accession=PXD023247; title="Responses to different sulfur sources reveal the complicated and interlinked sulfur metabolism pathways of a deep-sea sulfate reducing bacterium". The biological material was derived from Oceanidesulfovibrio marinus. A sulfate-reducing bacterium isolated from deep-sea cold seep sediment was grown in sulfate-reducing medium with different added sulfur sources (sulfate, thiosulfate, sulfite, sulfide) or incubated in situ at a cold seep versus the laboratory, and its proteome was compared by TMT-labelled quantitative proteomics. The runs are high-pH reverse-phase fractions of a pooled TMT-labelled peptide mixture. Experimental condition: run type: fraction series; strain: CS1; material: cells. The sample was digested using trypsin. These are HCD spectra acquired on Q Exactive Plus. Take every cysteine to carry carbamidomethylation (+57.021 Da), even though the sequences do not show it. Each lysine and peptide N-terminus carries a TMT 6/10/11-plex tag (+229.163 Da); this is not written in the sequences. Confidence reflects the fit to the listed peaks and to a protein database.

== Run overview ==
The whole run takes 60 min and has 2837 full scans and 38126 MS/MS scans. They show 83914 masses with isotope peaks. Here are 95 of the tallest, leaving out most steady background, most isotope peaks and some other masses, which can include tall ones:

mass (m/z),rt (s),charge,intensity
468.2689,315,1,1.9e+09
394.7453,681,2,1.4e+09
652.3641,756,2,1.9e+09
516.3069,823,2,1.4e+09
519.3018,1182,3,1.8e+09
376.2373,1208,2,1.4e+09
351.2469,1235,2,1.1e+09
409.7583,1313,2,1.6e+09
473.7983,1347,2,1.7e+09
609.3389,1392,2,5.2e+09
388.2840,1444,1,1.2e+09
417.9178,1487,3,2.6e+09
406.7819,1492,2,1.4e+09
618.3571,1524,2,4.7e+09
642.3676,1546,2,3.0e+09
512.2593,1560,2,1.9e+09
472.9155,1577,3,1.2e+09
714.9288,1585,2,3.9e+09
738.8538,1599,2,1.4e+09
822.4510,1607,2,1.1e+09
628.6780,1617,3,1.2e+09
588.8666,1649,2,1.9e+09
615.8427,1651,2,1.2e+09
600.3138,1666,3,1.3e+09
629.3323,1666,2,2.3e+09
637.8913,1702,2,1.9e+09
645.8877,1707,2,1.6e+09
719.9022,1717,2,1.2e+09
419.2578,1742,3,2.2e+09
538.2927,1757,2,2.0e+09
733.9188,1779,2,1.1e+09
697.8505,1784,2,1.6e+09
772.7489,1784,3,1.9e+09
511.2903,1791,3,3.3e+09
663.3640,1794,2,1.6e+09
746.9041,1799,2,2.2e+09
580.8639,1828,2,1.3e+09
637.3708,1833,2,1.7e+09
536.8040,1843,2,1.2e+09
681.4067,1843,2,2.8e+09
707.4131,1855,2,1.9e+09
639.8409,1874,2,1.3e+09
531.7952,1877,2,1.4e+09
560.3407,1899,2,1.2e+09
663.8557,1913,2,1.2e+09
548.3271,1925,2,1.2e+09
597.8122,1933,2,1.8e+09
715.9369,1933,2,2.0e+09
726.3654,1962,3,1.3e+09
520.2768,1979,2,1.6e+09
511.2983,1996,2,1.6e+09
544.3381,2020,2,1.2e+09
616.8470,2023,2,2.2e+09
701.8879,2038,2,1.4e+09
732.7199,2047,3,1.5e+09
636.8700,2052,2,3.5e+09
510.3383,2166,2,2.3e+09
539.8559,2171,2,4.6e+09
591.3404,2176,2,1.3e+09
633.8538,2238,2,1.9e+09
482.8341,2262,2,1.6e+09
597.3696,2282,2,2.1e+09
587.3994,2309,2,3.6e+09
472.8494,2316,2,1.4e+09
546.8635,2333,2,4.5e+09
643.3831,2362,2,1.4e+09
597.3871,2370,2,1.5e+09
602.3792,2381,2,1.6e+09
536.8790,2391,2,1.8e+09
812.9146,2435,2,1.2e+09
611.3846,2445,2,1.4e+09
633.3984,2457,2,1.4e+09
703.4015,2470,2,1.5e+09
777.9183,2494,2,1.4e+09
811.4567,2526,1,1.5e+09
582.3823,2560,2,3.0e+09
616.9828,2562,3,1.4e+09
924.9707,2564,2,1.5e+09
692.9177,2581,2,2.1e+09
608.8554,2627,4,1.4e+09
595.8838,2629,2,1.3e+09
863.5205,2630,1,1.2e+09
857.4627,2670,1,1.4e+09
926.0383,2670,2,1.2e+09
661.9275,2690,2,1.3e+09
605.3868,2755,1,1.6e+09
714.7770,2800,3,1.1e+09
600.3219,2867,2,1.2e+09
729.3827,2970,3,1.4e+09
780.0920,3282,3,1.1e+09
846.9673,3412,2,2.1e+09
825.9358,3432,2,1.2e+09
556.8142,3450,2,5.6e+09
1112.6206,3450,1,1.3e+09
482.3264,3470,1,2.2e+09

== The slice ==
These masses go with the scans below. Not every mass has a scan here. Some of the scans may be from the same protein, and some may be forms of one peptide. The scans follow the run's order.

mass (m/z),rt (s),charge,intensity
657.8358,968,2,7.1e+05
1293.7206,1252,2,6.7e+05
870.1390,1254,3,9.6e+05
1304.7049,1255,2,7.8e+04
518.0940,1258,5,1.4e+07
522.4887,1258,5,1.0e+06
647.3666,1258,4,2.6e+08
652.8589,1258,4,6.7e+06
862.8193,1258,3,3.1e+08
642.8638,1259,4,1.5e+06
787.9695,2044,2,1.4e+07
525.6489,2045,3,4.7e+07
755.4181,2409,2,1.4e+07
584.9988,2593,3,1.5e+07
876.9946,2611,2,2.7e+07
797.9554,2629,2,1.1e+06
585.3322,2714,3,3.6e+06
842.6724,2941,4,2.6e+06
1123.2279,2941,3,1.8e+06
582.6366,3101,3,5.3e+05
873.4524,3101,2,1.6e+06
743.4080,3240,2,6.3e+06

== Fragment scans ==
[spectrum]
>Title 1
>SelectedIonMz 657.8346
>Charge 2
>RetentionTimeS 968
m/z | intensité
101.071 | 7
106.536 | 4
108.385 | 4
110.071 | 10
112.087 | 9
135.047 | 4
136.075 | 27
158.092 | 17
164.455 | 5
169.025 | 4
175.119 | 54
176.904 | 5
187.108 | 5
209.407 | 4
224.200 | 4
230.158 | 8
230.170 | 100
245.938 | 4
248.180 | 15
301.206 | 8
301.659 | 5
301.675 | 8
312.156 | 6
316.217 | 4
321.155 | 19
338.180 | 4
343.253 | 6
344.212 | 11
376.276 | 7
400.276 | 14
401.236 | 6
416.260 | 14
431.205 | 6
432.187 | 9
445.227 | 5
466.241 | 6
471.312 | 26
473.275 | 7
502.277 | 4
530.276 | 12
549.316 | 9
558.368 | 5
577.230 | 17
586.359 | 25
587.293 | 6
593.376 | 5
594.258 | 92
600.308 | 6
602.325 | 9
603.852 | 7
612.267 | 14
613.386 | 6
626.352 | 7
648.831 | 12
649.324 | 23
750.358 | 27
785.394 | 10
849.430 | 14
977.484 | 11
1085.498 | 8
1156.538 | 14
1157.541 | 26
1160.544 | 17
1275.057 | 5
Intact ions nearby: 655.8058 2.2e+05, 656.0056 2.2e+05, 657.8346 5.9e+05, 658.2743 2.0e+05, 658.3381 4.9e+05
Peptide candidates: {"NGEGYVQYR": "99%"}
Source protein: HAMP domain-containing protein (E8L03_08445, A0ABX6NED7)
Annotated peaks: 101.071 Imm-Q, 112.087 Imm-R-NH3, 136.075 Imm-Y, 158.092 y1-NH3+, 175.119 y1+, 230.170 intact tag, 316.217 a1+, 321.155 y2-NH3+, 338.180 y2+, 344.212 b1+, 401.236 b2+, 466.241 y3+, 502.277 a3+, 530.276 b3+, 587.293 b4+, 648.831 parent-H2O++, 649.324 parent-NH3++, 750.358 b5+, 785.394 y6+, 849.430 b6+, 977.484 b7+

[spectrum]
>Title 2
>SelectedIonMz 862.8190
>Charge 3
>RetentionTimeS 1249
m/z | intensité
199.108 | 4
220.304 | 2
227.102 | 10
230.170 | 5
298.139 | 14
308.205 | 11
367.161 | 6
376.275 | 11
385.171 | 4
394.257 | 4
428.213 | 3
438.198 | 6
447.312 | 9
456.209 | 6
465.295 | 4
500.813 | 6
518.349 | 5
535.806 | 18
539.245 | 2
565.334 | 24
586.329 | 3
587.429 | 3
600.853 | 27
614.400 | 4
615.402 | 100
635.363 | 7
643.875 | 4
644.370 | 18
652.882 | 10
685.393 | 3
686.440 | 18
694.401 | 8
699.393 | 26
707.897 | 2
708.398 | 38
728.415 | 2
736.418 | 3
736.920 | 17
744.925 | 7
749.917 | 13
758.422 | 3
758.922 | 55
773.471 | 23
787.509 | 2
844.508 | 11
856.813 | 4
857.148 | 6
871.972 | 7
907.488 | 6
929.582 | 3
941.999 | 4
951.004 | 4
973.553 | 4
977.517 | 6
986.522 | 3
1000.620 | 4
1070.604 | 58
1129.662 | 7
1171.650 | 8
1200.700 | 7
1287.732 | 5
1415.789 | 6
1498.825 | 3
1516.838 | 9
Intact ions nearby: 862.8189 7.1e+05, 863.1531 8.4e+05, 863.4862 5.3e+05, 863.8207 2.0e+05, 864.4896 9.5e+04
Peptide candidates: {"KAEAAAEASQTPEASAPAAK": "99%"}
Source protein: Small ribosomal subunit protein uS2 (rpsB, A0A6P1ZKW0)
Annotated peaks: 199.108 internal-TP, 227.102 internal-PE, 230.170 intact tag, 298.139 internal-PEA, 308.205 y4++, 376.275 y1+, 385.171 internal-PEAS, 394.257 b3++, 447.312 y2+, 456.209 internal-QTPE, 465.295 b5++, 500.813 b6++, 518.349 y3+, 535.806 y9++, 565.334 b7++, 586.329 y10++, 587.429 b1+, 600.853 b8++, 615.402 y4+, 635.363 b9-H2O++, 644.370 b9++, 686.440 y5+, 699.393 b10-H2O++, 708.398 b10++, 749.917 b11-H2O++, 758.922 b11++, 773.471 y6+, 787.509 b3+, 844.508 y7+, 856.813 parent-H2O+++, 857.148 parent-NH3+++, 871.972 b13++, 907.488 b14++, 929.582 b5+, 941.999 b15-H2O++, 951.004 b15++, 973.553 y8+, 977.517 b16-H2O++, 986.522 b16++, 1000.620 b6+, 1070.604 y9+, 1129.662 b7+, 1171.650 y10+, 1200.700 b8+, 1287.732 b9+, 1415.789 b10+, 1498.825 b11-H2O+, 1516.838 b11+

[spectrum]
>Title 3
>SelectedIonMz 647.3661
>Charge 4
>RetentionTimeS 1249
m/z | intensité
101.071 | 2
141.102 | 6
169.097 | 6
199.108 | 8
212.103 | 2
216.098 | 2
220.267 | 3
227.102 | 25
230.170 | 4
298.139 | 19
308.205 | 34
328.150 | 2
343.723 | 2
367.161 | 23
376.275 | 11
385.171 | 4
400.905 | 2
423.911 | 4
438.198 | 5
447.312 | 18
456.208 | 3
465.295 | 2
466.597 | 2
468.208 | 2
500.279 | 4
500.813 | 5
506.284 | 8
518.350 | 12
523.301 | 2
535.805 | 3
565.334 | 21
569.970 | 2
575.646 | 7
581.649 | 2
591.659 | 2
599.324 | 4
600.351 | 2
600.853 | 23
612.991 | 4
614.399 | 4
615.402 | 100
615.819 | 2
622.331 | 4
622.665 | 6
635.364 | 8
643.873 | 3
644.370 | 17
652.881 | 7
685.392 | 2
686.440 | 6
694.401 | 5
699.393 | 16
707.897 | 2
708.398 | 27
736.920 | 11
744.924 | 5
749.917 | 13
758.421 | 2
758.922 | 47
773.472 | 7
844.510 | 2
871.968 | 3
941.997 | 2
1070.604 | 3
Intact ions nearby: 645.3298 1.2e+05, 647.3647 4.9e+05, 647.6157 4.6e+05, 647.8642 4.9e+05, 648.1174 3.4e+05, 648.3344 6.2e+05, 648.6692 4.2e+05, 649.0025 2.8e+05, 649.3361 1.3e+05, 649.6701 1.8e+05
The same neutral mass as scan 2, at another charge and at about the same time. The peaks in common include that scan's y3+, y4+, y4++, y5+, y6+, y7+, y9+ and y9++.
Peptide candidates: {"KAEAAAEASQTPEASAPAAK": "99%"}
Source protein: Small ribosomal subunit protein uS2 (rpsB, A0A6P1ZKW0)
Annotated peaks: 101.071 Imm-Q, 141.102 internal-AP-CO, 169.097 internal-AP, 199.108 internal-TP, 216.098 internal-SQ, 227.102 internal-PE, 230.170 intact tag, 298.139 internal-PEA, 308.205 y4++, 328.150 internal-TPE, 343.723 y5++, 376.275 y1+, 385.171 internal-PEAS, 447.312 y2+, 456.208 internal-QTPE, 465.295 b5++, 500.813 b6++, 518.350 y3+, 535.805 y9++, 565.334 b7++, 600.853 b8++, 615.402 y4+, 635.364 b9-H2O++, 644.370 b9++, 686.440 y5+, 699.393 b10-H2O++, 708.398 b10++, 749.917 b11-H2O++, 758.922 b11++, 773.472 y6+, 844.510 y7+, 871.968 b13++, 941.997 b15-H2O++, 1070.604 y9+

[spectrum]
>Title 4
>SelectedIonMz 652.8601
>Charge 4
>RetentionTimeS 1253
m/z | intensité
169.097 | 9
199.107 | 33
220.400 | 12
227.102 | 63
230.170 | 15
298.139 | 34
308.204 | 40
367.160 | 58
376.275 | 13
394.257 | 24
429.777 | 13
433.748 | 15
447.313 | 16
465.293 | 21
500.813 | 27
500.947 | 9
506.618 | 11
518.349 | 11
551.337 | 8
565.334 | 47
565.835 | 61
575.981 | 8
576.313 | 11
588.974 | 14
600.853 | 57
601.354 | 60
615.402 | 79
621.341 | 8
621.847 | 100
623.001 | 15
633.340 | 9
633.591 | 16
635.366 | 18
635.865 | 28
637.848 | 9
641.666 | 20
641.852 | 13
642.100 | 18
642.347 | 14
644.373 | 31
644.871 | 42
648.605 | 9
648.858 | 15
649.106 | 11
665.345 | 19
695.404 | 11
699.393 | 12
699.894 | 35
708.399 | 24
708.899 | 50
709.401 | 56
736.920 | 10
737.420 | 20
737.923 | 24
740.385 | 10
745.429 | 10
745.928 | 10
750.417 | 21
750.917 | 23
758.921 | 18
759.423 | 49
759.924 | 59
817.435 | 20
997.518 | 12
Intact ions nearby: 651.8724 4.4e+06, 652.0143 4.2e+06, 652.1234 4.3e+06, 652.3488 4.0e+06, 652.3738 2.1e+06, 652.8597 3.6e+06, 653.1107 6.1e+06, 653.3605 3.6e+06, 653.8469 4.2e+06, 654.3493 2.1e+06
Against scan 3, this peptide measures about 21.98 Da heavier. The peaks in common include that scan's b9++, b10++, b11++, y1+, y2+, y3+, y4+ and y4++.
Peptide candidates: {"KAEAAAEASQTPEASAPAAK with a sodium ion in place of a proton (+21.982 Da) (unlocalised)": "90%"}
Source protein: Small ribosomal subunit protein uS2 (rpsB, A0A6P1ZKW0)
Annotated peaks: 230.170 intact tag, 308.204 y4++, 376.275 y1+, 394.257 b3++, 429.777 b4++, 447.313 y2+, 465.293 b5++, 500.813 b6++, 518.349 y3+, 565.334 b7++, 565.835 b7++ 13C, 600.853 b8++, 601.354 b8++ 13C, 615.402 y4+, 635.366 b9-H2O++, 644.373 b9++, 644.871 b9++ 13C, 648.605 parent-NH3++++, 648.858 parent-NH3++++ 13C, 649.106 parent-NH3++++ 13C2, 699.393 b10-H2O++, 708.399 b10++, 740.385 y13++, 758.921 b11++, 997.518 b16++

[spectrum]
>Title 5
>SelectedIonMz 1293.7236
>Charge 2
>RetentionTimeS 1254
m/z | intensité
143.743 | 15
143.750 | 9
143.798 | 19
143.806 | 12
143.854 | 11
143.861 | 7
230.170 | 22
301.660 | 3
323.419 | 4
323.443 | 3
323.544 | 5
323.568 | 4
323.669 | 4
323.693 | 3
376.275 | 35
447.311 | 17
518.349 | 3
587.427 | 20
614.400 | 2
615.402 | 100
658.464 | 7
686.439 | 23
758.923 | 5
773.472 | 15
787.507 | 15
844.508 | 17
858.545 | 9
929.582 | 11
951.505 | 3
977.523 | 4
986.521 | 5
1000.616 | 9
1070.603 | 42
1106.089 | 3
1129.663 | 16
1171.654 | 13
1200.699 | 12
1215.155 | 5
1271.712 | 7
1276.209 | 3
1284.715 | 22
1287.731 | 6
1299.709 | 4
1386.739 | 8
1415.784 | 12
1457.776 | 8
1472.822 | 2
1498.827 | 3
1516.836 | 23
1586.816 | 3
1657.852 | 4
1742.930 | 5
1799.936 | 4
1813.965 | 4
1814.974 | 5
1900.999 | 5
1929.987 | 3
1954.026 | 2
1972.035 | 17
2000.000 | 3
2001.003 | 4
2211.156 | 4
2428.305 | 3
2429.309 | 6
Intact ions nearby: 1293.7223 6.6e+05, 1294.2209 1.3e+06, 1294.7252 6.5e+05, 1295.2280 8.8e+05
The same neutral mass as scan 2, in a different charge state and at about the same time. Shared peaks include scan 2's y2+, y3+, y4+, y5+, y6+, y7+, y9+ and y10+.
Peptide candidates: {"KAEAAAEASQTPEASAPAAK": "99%"}
Source protein: Small ribosomal subunit protein uS2 (rpsB, A0A6P1ZKW0)
Annotated peaks: 230.170 intact tag, 376.275 y1+, 447.311 y2+, 518.349 y3+, 587.427 b1+, 615.402 y4+, 658.464 b2+, 686.439 y5+, 758.923 b11++, 773.472 y6+, 787.507 b3+, 844.508 y7+, 858.545 b4+, 929.582 b5+, 977.523 b16-H2O++, 986.521 b16++, 1000.616 b6+, 1070.603 y9+, 1106.089 b19++, 1129.663 b7+, 1171.654 y10+, 1200.699 b8+, 1284.715 parent-H2O++, 1287.731 b9+, 1299.709 y11+, 1386.739 y12+, 1415.784 b10+, 1457.776 y13+, 1498.827 b11-H2O+, 1516.836 b11+, 1586.816 y14+, 1657.852 y15+, 1742.930 b13+, 1799.936 y17+, 1813.965 b14+, 1814.974 b14+ 13C, 1900.999 b15+, 1954.026 b16-H2O+, 1972.035 b16+, 2000.000 y19+, 2001.003 y19+ 13C, 2211.156 b19+

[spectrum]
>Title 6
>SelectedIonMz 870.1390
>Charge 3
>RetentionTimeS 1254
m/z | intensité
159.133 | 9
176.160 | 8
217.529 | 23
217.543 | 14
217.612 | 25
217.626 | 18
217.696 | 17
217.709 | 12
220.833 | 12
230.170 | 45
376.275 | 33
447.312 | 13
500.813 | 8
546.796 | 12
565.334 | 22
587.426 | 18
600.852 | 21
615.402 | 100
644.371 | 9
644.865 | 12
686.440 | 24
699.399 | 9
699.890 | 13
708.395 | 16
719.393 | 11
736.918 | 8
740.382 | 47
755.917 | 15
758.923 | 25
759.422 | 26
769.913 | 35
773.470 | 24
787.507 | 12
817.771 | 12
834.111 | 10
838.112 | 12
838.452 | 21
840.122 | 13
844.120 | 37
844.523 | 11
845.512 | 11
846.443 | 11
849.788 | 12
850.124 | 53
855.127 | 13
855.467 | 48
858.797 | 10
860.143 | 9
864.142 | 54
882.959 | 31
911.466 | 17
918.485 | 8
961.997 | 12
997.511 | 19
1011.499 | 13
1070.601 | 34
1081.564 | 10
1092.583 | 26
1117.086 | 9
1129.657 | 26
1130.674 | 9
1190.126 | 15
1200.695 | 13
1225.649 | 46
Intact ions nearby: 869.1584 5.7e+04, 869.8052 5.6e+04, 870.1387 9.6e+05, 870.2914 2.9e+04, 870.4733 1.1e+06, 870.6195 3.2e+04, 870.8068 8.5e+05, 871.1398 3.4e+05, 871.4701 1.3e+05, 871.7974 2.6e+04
The same neutral mass as scan 4, at another charge and at about the same time. Recurring here: that scan's b9++, b10++, b11++, b16++, y1+, y2+, y4+ and y13++.
Peptide candidates: {"KAEAAAEASQTPEASAPAAK with a sodium ion in place of a proton (+21.982 Da); the site is not settled": "90%"}
Source protein: Small ribosomal subunit protein uS2 (rpsB, A0A6P1ZKW0)
Annotated peaks: 230.170 intact tag, 376.275 y1+, 447.312 y2+, 500.813 b6++, 546.796 y9++, 565.334 b7++, 587.426 b1+, 600.852 b8++, 615.402 y4+, 644.371 b9++, 686.440 y5+, 699.399 b10-H2O++, 699.890 b10-NH3++, 708.395 b10++, 740.382 y13++, 758.923 b11++, 759.422 b11++ 13C, 773.470 y6+, 787.507 b3+, 864.142 parent-H2O+++, 882.959 b13++, 911.466 y17++, 918.485 b14++, 961.997 b15++, 997.511 b16++, 1011.499 y19++, 1081.564 b18++, 1092.583 y9+, 1117.086 b19++, 1129.657 b7+, 1200.695 b8+

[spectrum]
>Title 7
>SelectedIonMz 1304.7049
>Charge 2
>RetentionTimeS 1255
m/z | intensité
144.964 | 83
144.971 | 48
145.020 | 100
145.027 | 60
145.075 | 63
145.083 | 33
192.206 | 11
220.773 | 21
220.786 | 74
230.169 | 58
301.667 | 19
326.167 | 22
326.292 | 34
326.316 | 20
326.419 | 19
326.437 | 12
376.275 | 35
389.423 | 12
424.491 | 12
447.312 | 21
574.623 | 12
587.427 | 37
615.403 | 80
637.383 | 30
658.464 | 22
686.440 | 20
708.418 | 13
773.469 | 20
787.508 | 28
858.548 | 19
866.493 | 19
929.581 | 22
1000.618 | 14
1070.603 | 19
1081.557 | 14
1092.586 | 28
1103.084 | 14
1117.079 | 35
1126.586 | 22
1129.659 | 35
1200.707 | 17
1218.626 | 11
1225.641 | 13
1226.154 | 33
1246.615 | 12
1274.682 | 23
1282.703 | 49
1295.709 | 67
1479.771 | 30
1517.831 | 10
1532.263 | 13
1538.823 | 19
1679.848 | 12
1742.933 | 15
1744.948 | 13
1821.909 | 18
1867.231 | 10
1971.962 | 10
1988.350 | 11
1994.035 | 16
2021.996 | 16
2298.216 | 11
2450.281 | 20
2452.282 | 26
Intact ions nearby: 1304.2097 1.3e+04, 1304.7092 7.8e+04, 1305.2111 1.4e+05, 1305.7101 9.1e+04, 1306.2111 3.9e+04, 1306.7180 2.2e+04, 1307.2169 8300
The same neutral mass and time as scan 6, whose b8+, b18++, b19++, y2+, y4+, y5+, y6+ and y9+ are here too. So it is probably the same peptide, although on its own this scan gives no match.
Peptide candidates: none found

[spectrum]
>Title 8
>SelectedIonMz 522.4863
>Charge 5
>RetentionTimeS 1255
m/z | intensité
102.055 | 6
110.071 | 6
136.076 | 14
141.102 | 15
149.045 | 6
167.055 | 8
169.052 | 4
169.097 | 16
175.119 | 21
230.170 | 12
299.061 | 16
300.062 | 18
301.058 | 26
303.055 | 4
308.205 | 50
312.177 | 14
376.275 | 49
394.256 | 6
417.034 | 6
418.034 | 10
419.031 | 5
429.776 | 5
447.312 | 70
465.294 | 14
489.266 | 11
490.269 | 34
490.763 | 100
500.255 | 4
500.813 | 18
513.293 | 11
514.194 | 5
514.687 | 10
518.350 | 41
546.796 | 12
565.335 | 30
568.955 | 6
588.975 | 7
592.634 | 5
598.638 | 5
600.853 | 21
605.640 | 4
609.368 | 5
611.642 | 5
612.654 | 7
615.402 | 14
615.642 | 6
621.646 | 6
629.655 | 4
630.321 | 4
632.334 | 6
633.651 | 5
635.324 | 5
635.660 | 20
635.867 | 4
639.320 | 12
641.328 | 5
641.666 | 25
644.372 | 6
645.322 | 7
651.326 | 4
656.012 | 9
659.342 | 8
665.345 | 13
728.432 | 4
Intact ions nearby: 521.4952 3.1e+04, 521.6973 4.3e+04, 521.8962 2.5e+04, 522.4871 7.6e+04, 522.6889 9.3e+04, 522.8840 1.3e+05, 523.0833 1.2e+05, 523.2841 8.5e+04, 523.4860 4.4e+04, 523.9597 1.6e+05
The same neutral mass as scan 6, at another charge and at about the same time. Shared peaks include scan 6's b6++, b7++, b8++, b9++, y1+, y2+, y4+ and y9++.
Peptide candidates: {"KAEAAAEASQTPEASAPAAK with a sodium ion in place of a proton (+21.982 Da) (unlocalised)": "90%"}
Source protein: Small ribosomal subunit protein uS2 (rpsB, A0A6P1ZKW0)
Annotated peaks: 102.055 Imm-E, 230.170 intact tag, 308.205 y4++, 376.275 y1+, 394.256 b3++, 429.776 b4++, 447.312 y2+, 465.294 b5++, 489.266 y8-H2O++, 500.813 b6++, 518.350 y3+, 546.796 y9++, 565.335 b7++, 600.853 b8++, 615.402 y4+, 644.372 b9++

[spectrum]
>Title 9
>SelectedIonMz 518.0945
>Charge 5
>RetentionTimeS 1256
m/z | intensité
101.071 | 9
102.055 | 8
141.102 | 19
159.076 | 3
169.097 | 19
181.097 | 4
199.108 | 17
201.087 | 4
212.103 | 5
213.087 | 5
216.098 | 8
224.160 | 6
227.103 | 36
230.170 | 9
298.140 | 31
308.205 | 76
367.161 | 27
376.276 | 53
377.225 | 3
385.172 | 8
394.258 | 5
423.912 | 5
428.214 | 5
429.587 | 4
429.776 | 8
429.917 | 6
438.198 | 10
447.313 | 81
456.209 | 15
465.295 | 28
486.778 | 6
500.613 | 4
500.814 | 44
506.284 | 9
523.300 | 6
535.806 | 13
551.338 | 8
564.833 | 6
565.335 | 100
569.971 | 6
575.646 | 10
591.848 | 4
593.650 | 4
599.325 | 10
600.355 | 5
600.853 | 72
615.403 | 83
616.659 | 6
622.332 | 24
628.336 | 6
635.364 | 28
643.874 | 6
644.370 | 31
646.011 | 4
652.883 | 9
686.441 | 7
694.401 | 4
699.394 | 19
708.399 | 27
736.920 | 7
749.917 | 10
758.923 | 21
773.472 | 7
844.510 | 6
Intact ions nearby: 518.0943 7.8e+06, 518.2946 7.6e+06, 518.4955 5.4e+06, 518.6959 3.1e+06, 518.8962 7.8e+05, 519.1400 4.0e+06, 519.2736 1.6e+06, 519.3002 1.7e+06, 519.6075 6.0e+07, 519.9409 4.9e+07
Same neutral mass as scan 3, at another charge and at about the same time. Recurring here: scan 3's y1+, y2+, y4+, y4++, y5+, y6+, y7+ and y9++.
Peptide candidates: {"KAEAAAEASQTPEASAPAAK": "99%"}
Source protein: Small ribosomal subunit protein uS2 (rpsB, A0A6P1ZKW0)
Annotated peaks: 101.071 Imm-Q, 102.055 Imm-E, 141.102 internal-AP-CO, 159.076 internal-AS, 169.097 internal-AP, 181.097 internal-TP-H2O, 199.108 internal-TP, 201.087 internal-AE, 216.098 internal-SQ, 224.160 y2++, 227.103 internal-PE, 230.170 intact tag, 298.140 internal-PEA, 308.205 y4++, 376.276 y1+, 385.172 internal-PEAS, 394.258 b3++, 429.776 b4++, 447.313 y2+, 456.209 internal-QTPE, 465.295 b5++, 500.814 b6++, 535.806 y9++, 565.335 b7++, 591.848 b8-H2O++, 600.853 b8++, 615.403 y4+, 635.364 b9-H2O++, 644.370 b9++, 686.441 y5+, 699.394 b10-H2O++, 708.399 b10++, 749.917 b11-H2O++, 758.923 b11++, 773.472 y6+, 844.510 y7+

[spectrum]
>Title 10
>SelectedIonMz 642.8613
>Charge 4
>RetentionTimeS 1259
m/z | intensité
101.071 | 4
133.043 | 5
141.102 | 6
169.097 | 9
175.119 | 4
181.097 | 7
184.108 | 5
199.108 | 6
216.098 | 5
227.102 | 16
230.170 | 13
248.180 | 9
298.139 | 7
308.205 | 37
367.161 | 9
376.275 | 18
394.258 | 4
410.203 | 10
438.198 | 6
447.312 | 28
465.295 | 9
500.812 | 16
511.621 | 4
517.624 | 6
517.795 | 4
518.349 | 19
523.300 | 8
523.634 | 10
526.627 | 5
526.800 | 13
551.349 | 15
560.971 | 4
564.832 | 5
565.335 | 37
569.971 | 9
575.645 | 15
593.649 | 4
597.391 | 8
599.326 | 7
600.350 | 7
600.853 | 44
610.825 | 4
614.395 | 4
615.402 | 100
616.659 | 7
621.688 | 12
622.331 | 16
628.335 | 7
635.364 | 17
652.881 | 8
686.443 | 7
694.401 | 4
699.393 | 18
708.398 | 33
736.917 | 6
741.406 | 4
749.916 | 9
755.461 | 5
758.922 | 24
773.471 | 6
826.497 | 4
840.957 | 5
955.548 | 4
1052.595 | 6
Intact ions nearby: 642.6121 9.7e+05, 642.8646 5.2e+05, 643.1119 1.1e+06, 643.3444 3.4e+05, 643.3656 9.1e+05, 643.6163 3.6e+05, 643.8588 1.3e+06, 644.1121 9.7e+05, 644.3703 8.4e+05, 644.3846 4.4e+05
Against scan 5, the neutral mass is about 18.02 Da lighter. The peaks in common include that scan's b11++, y1+, y2+, y3+, y4+ and y5+. Moved by the same mass: scan 5's y6+ to 755.461, y7+ to 826.497, y9+ to 1052.595.
Peptide candidates: {"KAEAAAEASQTPEAS[Dehydrated]APAAK": "70%", "KAEAAAEASQTPE[Dehydrated]ASAPAAK": "15%"}
The peaks do not settle the modification site.
Source protein: Small ribosomal subunit protein uS2 (rpsB, A0A6P1ZKW0)
Annotated peaks for the first candidate: 101.071 Imm-Q, 141.102 internal-AP-CO, 169.097 internal-AP, 181.097 internal-TP-H2O, 199.108 internal-TP, 216.098 internal-SQ, 227.102 internal-PE, 230.170 intact tag, 298.139 internal-PEA, 308.205 y4++, 367.161 internal-PEAS[Dehydrated], 376.275 y1+, 394.258 b3++, 438.198 internal-PEAS[Dehydrated]A, 447.312 y2+, 465.295 b5++, 500.812 b6++, 517.795 y9-H2O++, 518.349 y3+, 526.800 y9++, 565.335 b7++, 597.391 y4-H2O+, 600.853 b8++, 615.402 y4+, 635.364 b9-H2O++, 686.443 y5+, 699.393 b10-H2O++, 708.398 b10++, 749.916 b11-H2O++, 755.461 y6+, 758.922 b11++, 826.497 y7+, 955.548 y8+, 1052.595 y9+

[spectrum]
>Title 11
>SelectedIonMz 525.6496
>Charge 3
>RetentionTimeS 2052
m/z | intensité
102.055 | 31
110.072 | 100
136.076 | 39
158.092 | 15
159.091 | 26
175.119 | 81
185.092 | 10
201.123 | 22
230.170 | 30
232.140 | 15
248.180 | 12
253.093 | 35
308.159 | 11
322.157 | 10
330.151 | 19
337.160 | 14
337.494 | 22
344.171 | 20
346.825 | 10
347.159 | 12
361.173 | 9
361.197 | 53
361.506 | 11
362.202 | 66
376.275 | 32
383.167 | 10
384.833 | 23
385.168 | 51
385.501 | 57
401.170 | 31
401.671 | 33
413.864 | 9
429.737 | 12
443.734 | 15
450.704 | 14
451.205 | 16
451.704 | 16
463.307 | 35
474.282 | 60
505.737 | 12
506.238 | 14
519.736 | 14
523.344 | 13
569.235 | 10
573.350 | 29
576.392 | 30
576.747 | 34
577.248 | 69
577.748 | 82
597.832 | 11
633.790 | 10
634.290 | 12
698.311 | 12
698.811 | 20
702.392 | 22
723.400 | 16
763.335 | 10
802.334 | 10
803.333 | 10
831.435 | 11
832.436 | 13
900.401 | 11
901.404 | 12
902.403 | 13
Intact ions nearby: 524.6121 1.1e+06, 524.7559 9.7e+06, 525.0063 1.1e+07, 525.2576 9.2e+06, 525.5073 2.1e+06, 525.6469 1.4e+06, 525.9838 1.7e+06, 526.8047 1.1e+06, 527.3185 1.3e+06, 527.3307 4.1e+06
Peptide candidates: {"HEINYLLSK": "99%"}
Source protein: Acetoin utilization protein (DQK91_17245, A0A6P1ZGC8)
Annotated peaks: 102.055 Imm-E, 110.072 Imm-H, 136.076 Imm-Y, 230.170 intact tag, 362.202 b4++, 376.275 y1+, 443.734 b5++, 463.307 y2+, 576.392 y3+, 723.400 b4+
Probably co-isolated: CCHNVHDLEEVLWR, 4+, precursor 524.76. Ions: 175.119 y1+, 361.197 y2+, 474.282 y3+, 573.350 y4+, 702.392 y5+, 831.435 y6+, 900.401 b5+

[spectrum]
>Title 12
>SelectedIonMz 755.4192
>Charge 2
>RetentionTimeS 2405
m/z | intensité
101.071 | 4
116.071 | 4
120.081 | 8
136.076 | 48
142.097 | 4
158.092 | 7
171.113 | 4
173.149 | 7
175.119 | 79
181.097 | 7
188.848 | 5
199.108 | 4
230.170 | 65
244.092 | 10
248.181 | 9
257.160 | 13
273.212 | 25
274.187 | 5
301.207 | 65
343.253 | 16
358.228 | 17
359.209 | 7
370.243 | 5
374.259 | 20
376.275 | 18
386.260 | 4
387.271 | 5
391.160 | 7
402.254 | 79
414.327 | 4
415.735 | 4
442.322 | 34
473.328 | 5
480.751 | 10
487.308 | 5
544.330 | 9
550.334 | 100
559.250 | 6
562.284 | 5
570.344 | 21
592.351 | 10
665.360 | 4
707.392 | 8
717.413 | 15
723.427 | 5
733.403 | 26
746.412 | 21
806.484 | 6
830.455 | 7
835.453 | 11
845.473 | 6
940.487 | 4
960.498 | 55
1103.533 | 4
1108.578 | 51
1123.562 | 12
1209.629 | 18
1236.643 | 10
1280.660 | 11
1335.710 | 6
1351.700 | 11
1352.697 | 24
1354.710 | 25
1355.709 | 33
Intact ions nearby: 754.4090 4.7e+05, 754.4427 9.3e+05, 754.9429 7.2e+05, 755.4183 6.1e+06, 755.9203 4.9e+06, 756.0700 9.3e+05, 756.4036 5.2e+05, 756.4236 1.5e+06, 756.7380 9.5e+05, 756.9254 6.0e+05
Peptide candidates: {"ATPAFQDYLVR": "99%"}
Source protein: CRISPR-associated helicase/endonuclease Cas3 (DQK91_21330, A0A6P1ZAP1)
Annotated peaks: 101.071 Imm-Q, 120.081 Imm-F, 136.076 Imm-Y, 158.092 y1-NH3+, 171.113 internal-TP-CO, 175.119 y1+, 181.097 internal-TP-H2O, 199.108 internal-TP, 230.170 intact tag, 244.092 internal-QD, 257.160 y2-NH3+, 273.212 a1+, 274.187 y2+, 301.207 b1+, 370.243 y3-NH3+, 374.259 a2+, 387.271 y3+, 391.160 internal-FQD, 402.254 b2+, 550.334 y4+, 559.250 internal-PAFQD, 570.344 b4+, 665.360 y5+, 717.413 b5+, 746.412 parent-H2O++, 845.473 b6+, 940.487 y7+, 960.498 b7+, 1108.578 y9+, 1123.562 b8+, 1209.629 y10+, 1236.643 b9+, 1335.710 b10+

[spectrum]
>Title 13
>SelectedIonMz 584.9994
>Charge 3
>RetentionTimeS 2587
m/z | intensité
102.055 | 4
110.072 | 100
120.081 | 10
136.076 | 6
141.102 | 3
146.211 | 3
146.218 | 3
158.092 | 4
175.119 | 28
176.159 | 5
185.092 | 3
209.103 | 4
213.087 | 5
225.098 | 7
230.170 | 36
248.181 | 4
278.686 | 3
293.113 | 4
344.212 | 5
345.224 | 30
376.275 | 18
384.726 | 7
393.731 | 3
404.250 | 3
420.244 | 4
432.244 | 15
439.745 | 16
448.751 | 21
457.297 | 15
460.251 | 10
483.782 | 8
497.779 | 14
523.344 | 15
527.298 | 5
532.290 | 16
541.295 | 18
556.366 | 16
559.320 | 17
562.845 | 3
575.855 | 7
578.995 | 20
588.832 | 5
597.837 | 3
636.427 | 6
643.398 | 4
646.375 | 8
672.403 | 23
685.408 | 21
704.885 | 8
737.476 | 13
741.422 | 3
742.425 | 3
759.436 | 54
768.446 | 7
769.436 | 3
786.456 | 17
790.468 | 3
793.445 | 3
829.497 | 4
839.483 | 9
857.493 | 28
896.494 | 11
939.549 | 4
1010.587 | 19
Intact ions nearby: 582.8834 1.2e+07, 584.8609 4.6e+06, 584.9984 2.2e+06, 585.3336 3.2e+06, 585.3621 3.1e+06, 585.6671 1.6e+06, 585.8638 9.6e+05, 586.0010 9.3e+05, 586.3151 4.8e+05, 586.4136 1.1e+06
Peptide candidates: {"NLVETAHSLVDAVR": "99%"}
Source protein: HAMP domain-containing protein (E8L03_08445, A0ABX6NED7)
Annotated peaks: 102.055 Imm-E, 110.072 Imm-H, 158.092 y1-NH3+, 175.119 y1+, 209.103 internal-AH, 225.098 internal-HS, 230.170 intact tag, 344.212 b1+, 345.224 y3+, 439.745 y8-H2O++, 448.751 y8++, 457.297 b2+, 460.251 y4+, 497.779 b7++, 532.290 b8-H2O++, 541.295 b8++, 556.366 b3+, 559.320 y5+, 578.995 parent-H2O+++, 588.832 b9-H2O++, 597.837 b9++, 672.403 y6+, 685.408 b4+, 704.885 b11++, 741.422 y7-H2O+, 759.436 y7+, 768.446 b5-H2O+, 769.436 b5-NH3+, 786.456 b5+, 829.497 a6+, 839.483 b6-H2O+, 857.493 b6+, 896.494 y8+

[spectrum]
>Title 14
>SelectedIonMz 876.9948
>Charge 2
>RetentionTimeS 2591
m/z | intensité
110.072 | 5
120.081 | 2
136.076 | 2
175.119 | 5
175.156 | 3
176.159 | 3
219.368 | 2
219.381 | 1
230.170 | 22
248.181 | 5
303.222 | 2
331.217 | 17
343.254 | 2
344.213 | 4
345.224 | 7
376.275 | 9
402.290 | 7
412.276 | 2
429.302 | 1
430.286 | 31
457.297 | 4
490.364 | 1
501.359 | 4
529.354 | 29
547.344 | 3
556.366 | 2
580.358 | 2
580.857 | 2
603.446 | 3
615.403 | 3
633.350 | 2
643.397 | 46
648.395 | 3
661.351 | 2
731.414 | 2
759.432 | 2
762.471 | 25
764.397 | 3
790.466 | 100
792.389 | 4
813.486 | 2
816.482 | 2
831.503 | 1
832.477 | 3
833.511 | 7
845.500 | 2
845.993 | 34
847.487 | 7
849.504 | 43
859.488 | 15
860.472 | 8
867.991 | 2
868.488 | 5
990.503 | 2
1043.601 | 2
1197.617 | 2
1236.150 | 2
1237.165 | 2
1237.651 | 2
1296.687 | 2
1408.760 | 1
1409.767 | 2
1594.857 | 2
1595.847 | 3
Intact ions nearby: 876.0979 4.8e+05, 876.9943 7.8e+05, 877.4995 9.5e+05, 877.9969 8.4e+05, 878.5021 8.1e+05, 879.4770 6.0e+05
Same neutral mass as scan 13, in a different charge state and at about the same time. The peaks in common include that scan's b1+, b2+, b3+, y1+, y3+ and y7+.
Peptide candidates: {"NLVETAHSLVDAVR": "90%"}
Source protein: HAMP domain-containing protein (E8L03_08445, A0ABX6NED7)
Annotated peaks: 110.072 Imm-H, 175.119 y1+, 230.170 intact tag, 344.213 b1+, 345.224 y3+, 429.302 a2+, 457.297 b2+, 556.366 b3+, 759.432 y7+, 867.991 parent-H2O++, 868.488 parent-NH3++, 1197.617 y11+, 1296.687 y12+, 1408.760 b11+, 1409.767 y13+

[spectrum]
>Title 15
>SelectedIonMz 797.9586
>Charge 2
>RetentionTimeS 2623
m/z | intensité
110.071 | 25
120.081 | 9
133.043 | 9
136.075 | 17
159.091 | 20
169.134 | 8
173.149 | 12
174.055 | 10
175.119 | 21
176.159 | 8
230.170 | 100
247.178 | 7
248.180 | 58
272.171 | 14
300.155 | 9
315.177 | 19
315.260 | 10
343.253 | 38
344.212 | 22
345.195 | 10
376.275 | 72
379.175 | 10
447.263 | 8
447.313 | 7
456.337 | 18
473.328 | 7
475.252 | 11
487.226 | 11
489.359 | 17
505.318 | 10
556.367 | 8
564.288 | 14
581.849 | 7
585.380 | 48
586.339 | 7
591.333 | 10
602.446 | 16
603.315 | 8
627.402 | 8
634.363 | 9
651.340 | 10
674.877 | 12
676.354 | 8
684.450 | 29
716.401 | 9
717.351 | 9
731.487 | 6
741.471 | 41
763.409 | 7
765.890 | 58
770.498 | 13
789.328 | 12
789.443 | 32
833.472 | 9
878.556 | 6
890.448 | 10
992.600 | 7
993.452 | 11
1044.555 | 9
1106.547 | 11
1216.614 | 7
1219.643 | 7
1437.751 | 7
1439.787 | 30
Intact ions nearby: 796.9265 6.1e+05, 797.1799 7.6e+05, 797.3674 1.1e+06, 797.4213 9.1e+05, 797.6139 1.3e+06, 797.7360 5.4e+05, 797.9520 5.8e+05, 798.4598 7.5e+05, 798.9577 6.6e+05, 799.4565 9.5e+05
Peptide candidates: unknown

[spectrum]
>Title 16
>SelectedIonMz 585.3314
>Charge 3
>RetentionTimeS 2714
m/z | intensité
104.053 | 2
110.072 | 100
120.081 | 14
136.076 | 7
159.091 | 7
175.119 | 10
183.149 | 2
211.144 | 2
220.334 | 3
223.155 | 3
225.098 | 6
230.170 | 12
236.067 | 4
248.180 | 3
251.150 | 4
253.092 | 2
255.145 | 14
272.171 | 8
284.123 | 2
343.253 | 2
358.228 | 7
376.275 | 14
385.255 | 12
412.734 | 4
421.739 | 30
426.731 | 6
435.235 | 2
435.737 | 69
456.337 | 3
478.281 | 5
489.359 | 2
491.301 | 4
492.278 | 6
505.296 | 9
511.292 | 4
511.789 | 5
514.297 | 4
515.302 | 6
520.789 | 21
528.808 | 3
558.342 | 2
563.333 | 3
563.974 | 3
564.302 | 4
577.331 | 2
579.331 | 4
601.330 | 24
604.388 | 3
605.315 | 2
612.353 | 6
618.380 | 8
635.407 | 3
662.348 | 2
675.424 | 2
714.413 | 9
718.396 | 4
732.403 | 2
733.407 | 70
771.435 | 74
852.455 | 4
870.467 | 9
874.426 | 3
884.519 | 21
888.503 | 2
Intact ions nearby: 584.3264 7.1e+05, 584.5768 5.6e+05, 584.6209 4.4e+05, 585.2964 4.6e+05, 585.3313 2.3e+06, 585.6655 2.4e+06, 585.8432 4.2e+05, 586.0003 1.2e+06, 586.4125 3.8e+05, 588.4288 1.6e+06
Peptide candidates: {"QFLDHLGISELPR": "99%"}
Source protein: CRISPR-associated helicase/endonuclease Cas3 (DQK91_21330, A0A6P1ZAP1)
Annotated peaks: 110.072 Imm-H, 120.081 Imm-F, 175.119 y1+, 183.149 internal-LP-CO, 211.144 internal-LP, 223.155 internal-HL-CO, 225.098 internal-DH-CO, 230.170 intact tag, 251.150 internal-HL, 253.092 internal-DH, 255.145 y2-NH3+, 272.171 y2+, 358.228 b1+, 385.255 y3+, 426.731 b5-H2O++, 435.737 b5++, 492.278 b6++, 505.296 b2+, 511.292 y9++, 511.789 b7-H2O++, 514.297 y4+, 520.789 b7++, 577.331 b8++, 579.331 parent-H2O+++, 601.330 y5+, 618.380 b3+, 714.413 y6+, 733.407 b4+, 771.435 y7+, 852.455 b5-H2O+, 870.467 b5+, 884.519 y8+

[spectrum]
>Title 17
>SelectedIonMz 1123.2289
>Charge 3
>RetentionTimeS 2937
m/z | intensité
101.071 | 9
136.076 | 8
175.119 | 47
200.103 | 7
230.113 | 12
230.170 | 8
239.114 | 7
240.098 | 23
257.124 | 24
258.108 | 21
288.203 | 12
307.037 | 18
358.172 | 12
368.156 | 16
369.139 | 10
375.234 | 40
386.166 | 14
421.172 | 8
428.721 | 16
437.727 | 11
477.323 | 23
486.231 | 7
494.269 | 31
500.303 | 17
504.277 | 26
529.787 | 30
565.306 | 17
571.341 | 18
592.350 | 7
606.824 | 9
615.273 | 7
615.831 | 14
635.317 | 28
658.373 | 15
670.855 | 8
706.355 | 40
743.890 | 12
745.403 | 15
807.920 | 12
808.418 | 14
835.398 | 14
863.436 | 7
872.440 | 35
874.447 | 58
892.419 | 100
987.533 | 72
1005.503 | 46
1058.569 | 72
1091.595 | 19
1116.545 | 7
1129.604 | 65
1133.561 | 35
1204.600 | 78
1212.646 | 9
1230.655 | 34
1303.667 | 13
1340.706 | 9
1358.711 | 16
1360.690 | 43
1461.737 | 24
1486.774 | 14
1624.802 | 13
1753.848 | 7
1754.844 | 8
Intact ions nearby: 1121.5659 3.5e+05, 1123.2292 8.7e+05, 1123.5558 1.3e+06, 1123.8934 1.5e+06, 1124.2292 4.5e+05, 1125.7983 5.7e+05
Peptide candidates: {"AAQASSEIAATQQQEYTGVAQIGEAMESIR": "99%"}
Source protein: HAMP domain-containing protein (E8L03_08445, A0ABX6NED7)
Annotated peaks: 101.071 Imm-Q, 136.076 Imm-Y, 175.119 y1+, 200.103 internal-AQ, 230.113 internal-TQ, 230.170 intact tag, 240.098 internal-QE-H2O, 257.124 internal-QQ, 258.108 internal-QE, 288.203 y2+, 358.172 internal-TQQ, 368.156 internal-QQE-H2O, 375.234 y3+, 386.166 internal-QQE, 421.172 internal-QEY, 486.231 internal-TQQQ, 500.303 b3+, 504.277 y4+, 571.341 b4+, 635.317 y5+, 658.373 b5+, 706.355 y6+, 745.403 b6+, 835.398 y7+, 874.447 b7+, 892.419 y8+, 987.533 b8+, 1005.503 y9+, 1058.569 b9+, 1116.545 y10-NH3+, 1129.604 b10+, 1133.561 y10+, 1204.600 y11+, 1212.646 b11-H2O+, 1230.655 b11+, 1303.667 y12+, 1340.706 b12-H2O+, 1358.711 b12+, 1360.690 y13+, 1461.737 y14+, 1486.774 b13+, 1624.802 y15+, 1753.848 y16+, 1754.844 y16+ 13C

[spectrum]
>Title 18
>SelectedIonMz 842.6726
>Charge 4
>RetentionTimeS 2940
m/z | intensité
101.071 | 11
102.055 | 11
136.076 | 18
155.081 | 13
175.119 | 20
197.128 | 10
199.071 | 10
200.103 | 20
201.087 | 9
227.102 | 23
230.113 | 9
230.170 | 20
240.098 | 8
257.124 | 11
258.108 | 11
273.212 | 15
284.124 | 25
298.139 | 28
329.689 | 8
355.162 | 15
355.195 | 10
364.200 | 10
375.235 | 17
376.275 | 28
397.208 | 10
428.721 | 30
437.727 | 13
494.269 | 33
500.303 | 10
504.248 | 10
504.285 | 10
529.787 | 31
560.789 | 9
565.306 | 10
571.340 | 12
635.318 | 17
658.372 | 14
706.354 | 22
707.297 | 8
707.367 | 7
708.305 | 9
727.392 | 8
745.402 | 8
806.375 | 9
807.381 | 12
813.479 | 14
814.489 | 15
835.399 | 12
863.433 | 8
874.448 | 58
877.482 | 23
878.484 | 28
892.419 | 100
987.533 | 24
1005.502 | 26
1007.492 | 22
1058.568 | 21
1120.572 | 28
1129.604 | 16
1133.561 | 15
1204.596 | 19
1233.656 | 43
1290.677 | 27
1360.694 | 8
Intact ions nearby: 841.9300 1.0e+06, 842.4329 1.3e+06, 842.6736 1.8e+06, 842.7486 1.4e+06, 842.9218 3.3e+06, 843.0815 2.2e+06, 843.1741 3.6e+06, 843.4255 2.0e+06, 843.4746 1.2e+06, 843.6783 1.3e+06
Same neutral mass as scan 17, at another charge and at about the same time. The peaks in common include that scan's y5+, y6+, y7+, y8+, y9+, y10+, y11+ and y13+.
Peptide candidates: {"AAQASSEIAATQQQEYTGVAQIGEAMESIR": "99%"}
Source protein: HAMP domain-containing protein (E8L03_08445, A0ABX6NED7)
Annotated peaks: 101.071 Imm-Q, 102.055 Imm-E, 136.076 Imm-Y, 175.119 y1+, 200.103 internal-AQ, 201.087 internal-EA, 230.113 internal-TQ, 230.170 intact tag, 240.098 internal-QE-H2O, 257.124 internal-QQ, 258.108 internal-QE, 273.212 a1+, 375.235 y3+, 500.303 b3+, 571.340 b4+, 635.318 y5+, 658.372 b5+, 706.354 y6+, 727.392 b6-H2O+, 745.402 b6+, 835.399 y7+, 874.448 b7+, 892.419 y8+, 987.533 b8+, 1005.502 y9+, 1058.568 b9+, 1129.604 b10+, 1133.561 y10+, 1204.596 y11+, 1360.694 y13+

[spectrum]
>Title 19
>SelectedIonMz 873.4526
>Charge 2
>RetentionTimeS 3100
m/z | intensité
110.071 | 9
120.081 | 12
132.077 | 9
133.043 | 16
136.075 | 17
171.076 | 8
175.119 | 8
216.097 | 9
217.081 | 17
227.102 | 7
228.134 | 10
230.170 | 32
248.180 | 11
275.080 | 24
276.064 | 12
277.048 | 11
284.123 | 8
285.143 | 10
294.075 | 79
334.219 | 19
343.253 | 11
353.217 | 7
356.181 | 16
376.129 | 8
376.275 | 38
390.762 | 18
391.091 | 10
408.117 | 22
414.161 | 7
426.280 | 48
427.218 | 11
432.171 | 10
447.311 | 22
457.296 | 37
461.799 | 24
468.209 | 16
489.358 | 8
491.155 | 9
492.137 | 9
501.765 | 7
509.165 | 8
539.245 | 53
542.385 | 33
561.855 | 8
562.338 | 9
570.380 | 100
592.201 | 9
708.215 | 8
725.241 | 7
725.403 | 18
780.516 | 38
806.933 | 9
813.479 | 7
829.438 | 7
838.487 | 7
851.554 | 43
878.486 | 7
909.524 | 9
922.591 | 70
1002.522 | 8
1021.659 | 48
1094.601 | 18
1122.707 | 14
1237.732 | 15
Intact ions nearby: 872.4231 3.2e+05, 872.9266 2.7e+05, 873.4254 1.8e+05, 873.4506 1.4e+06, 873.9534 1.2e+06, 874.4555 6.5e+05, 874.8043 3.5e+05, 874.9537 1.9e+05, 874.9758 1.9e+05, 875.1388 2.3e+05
Peptide candidates: {"LNIPIAAVTDTNCD": "99%"}
Source protein: Small ribosomal subunit protein uS2 (rpsB, A0A6P1ZKW0)
Annotated peaks: 133.043 Imm-C(cam), 216.097 internal-TN, 217.081 internal-TD, 228.134 internal-NI, 230.170 intact tag, 275.080 internal-NC, 276.064 y2-H2O+, 294.075 y2+, 343.253 b1+, 353.217 internal-PIAA, 376.129 internal-TNC, 391.091 y3-NH3+, 408.117 y3+, 432.171 internal-TDTN, 457.296 b2+, 491.155 y4-H2O+, 492.137 y4-NH3+, 509.165 y4+, 542.385 a3+, 570.380 b3+, 708.215 y6-NH3+, 725.241 y6+, 780.516 b5+, 851.554 b6+, 922.591 b7+, 1021.659 b8+, 1122.707 b9+, 1237.732 b10+

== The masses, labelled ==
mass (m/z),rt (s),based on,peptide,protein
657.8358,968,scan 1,NGEGYVQYR,HAMP domain-containing protein (A0ABX6NED7)
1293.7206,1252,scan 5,KAEAAAEASQTPEASAPAAK,rpsB
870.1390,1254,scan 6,"KAEAAAEASQTPEASAPAAK, carrying a sodium ion in place of a proton (+21.982 Da) at an undetermined site",rpsB
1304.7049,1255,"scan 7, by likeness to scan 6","KAEAAAEASQTPEASAPAAK, carrying a sodium ion in place of a proton (+21.982 Da) at an undetermined site",rpsB
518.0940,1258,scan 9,KAEAAAEASQTPEASAPAAK,rpsB
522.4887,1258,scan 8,KAEAAAEASQTPEASAPAAK with a sodium ion in place of a proton (+21.982 Da) (unlocalised),rpsB
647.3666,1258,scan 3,KAEAAAEASQTPEASAPAAK,rpsB
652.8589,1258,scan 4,KAEAAAEASQTPEASAPAAK with a sodium ion in place of a proton (+21.982 Da) (unlocalised),rpsB
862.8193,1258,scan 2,KAEAAAEASQTPEASAPAAK,rpsB
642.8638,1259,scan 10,KAEAAAEASQTPEAS[Dehydrated]APAAK (site uncertain),rpsB
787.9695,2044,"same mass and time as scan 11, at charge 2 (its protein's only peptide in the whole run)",HEINYLLSK,Acetoin utilization protein (A0A6P1ZGC8) (rests on one peptide)
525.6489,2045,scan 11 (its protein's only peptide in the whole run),HEINYLLSK,Acetoin utilization protein (A0A6P1ZGC8) (rests on one peptide)
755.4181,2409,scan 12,ATPAFQDYLVR,CRISPR-associated helicase/endonuclease Cas3 (A0A6P1ZAP1)
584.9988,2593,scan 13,NLVETAHSLVDAVR,HAMP domain-containing protein (A0ABX6NED7)
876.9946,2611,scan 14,NLVETAHSLVDAVR,HAMP domain-containing protein (A0ABX6NED7)
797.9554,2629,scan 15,unknown,-
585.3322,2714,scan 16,QFLDHLGISELPR,CRISPR-associated helicase/endonuclease Cas3 (A0A6P1ZAP1)
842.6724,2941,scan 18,AAQASSEIAATQQQEYTGVAQIGEAMESIR,HAMP domain-containing protein (A0ABX6NED7)
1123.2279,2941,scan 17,AAQASSEIAATQQQEYTGVAQIGEAMESIR,HAMP domain-containing protein (A0ABX6NED7)
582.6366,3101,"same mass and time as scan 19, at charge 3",LNIPIAAVTDTNCD,rpsB
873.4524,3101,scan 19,LNIPIAAVTDTNCD,rpsB
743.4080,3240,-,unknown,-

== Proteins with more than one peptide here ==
- Scans 1, 13, 14, 17 and 18: 3 peptides of HAMP domain-containing protein (E8L03_08445, A0ABX6NED7). These scans cover residues 50-63, 138-146 and 515-544 of its 580 residues.
- Scans 2, 3, 4, 5, 6, 8, 9, 10 and 19: 2 peptides of Small ribosomal subunit protein uS2 (rpsB, A0A6P1ZKW0). These scans cover residues 179-192 and 285-304 of its 313 residues.
- Scans 12 and 16: 2 peptides of CRISPR-associated helicase/endonuclease Cas3 (DQK91_21330, A0A6P1ZAP1). These scans cover residues 56-66 and 132-144 of its 737 residues.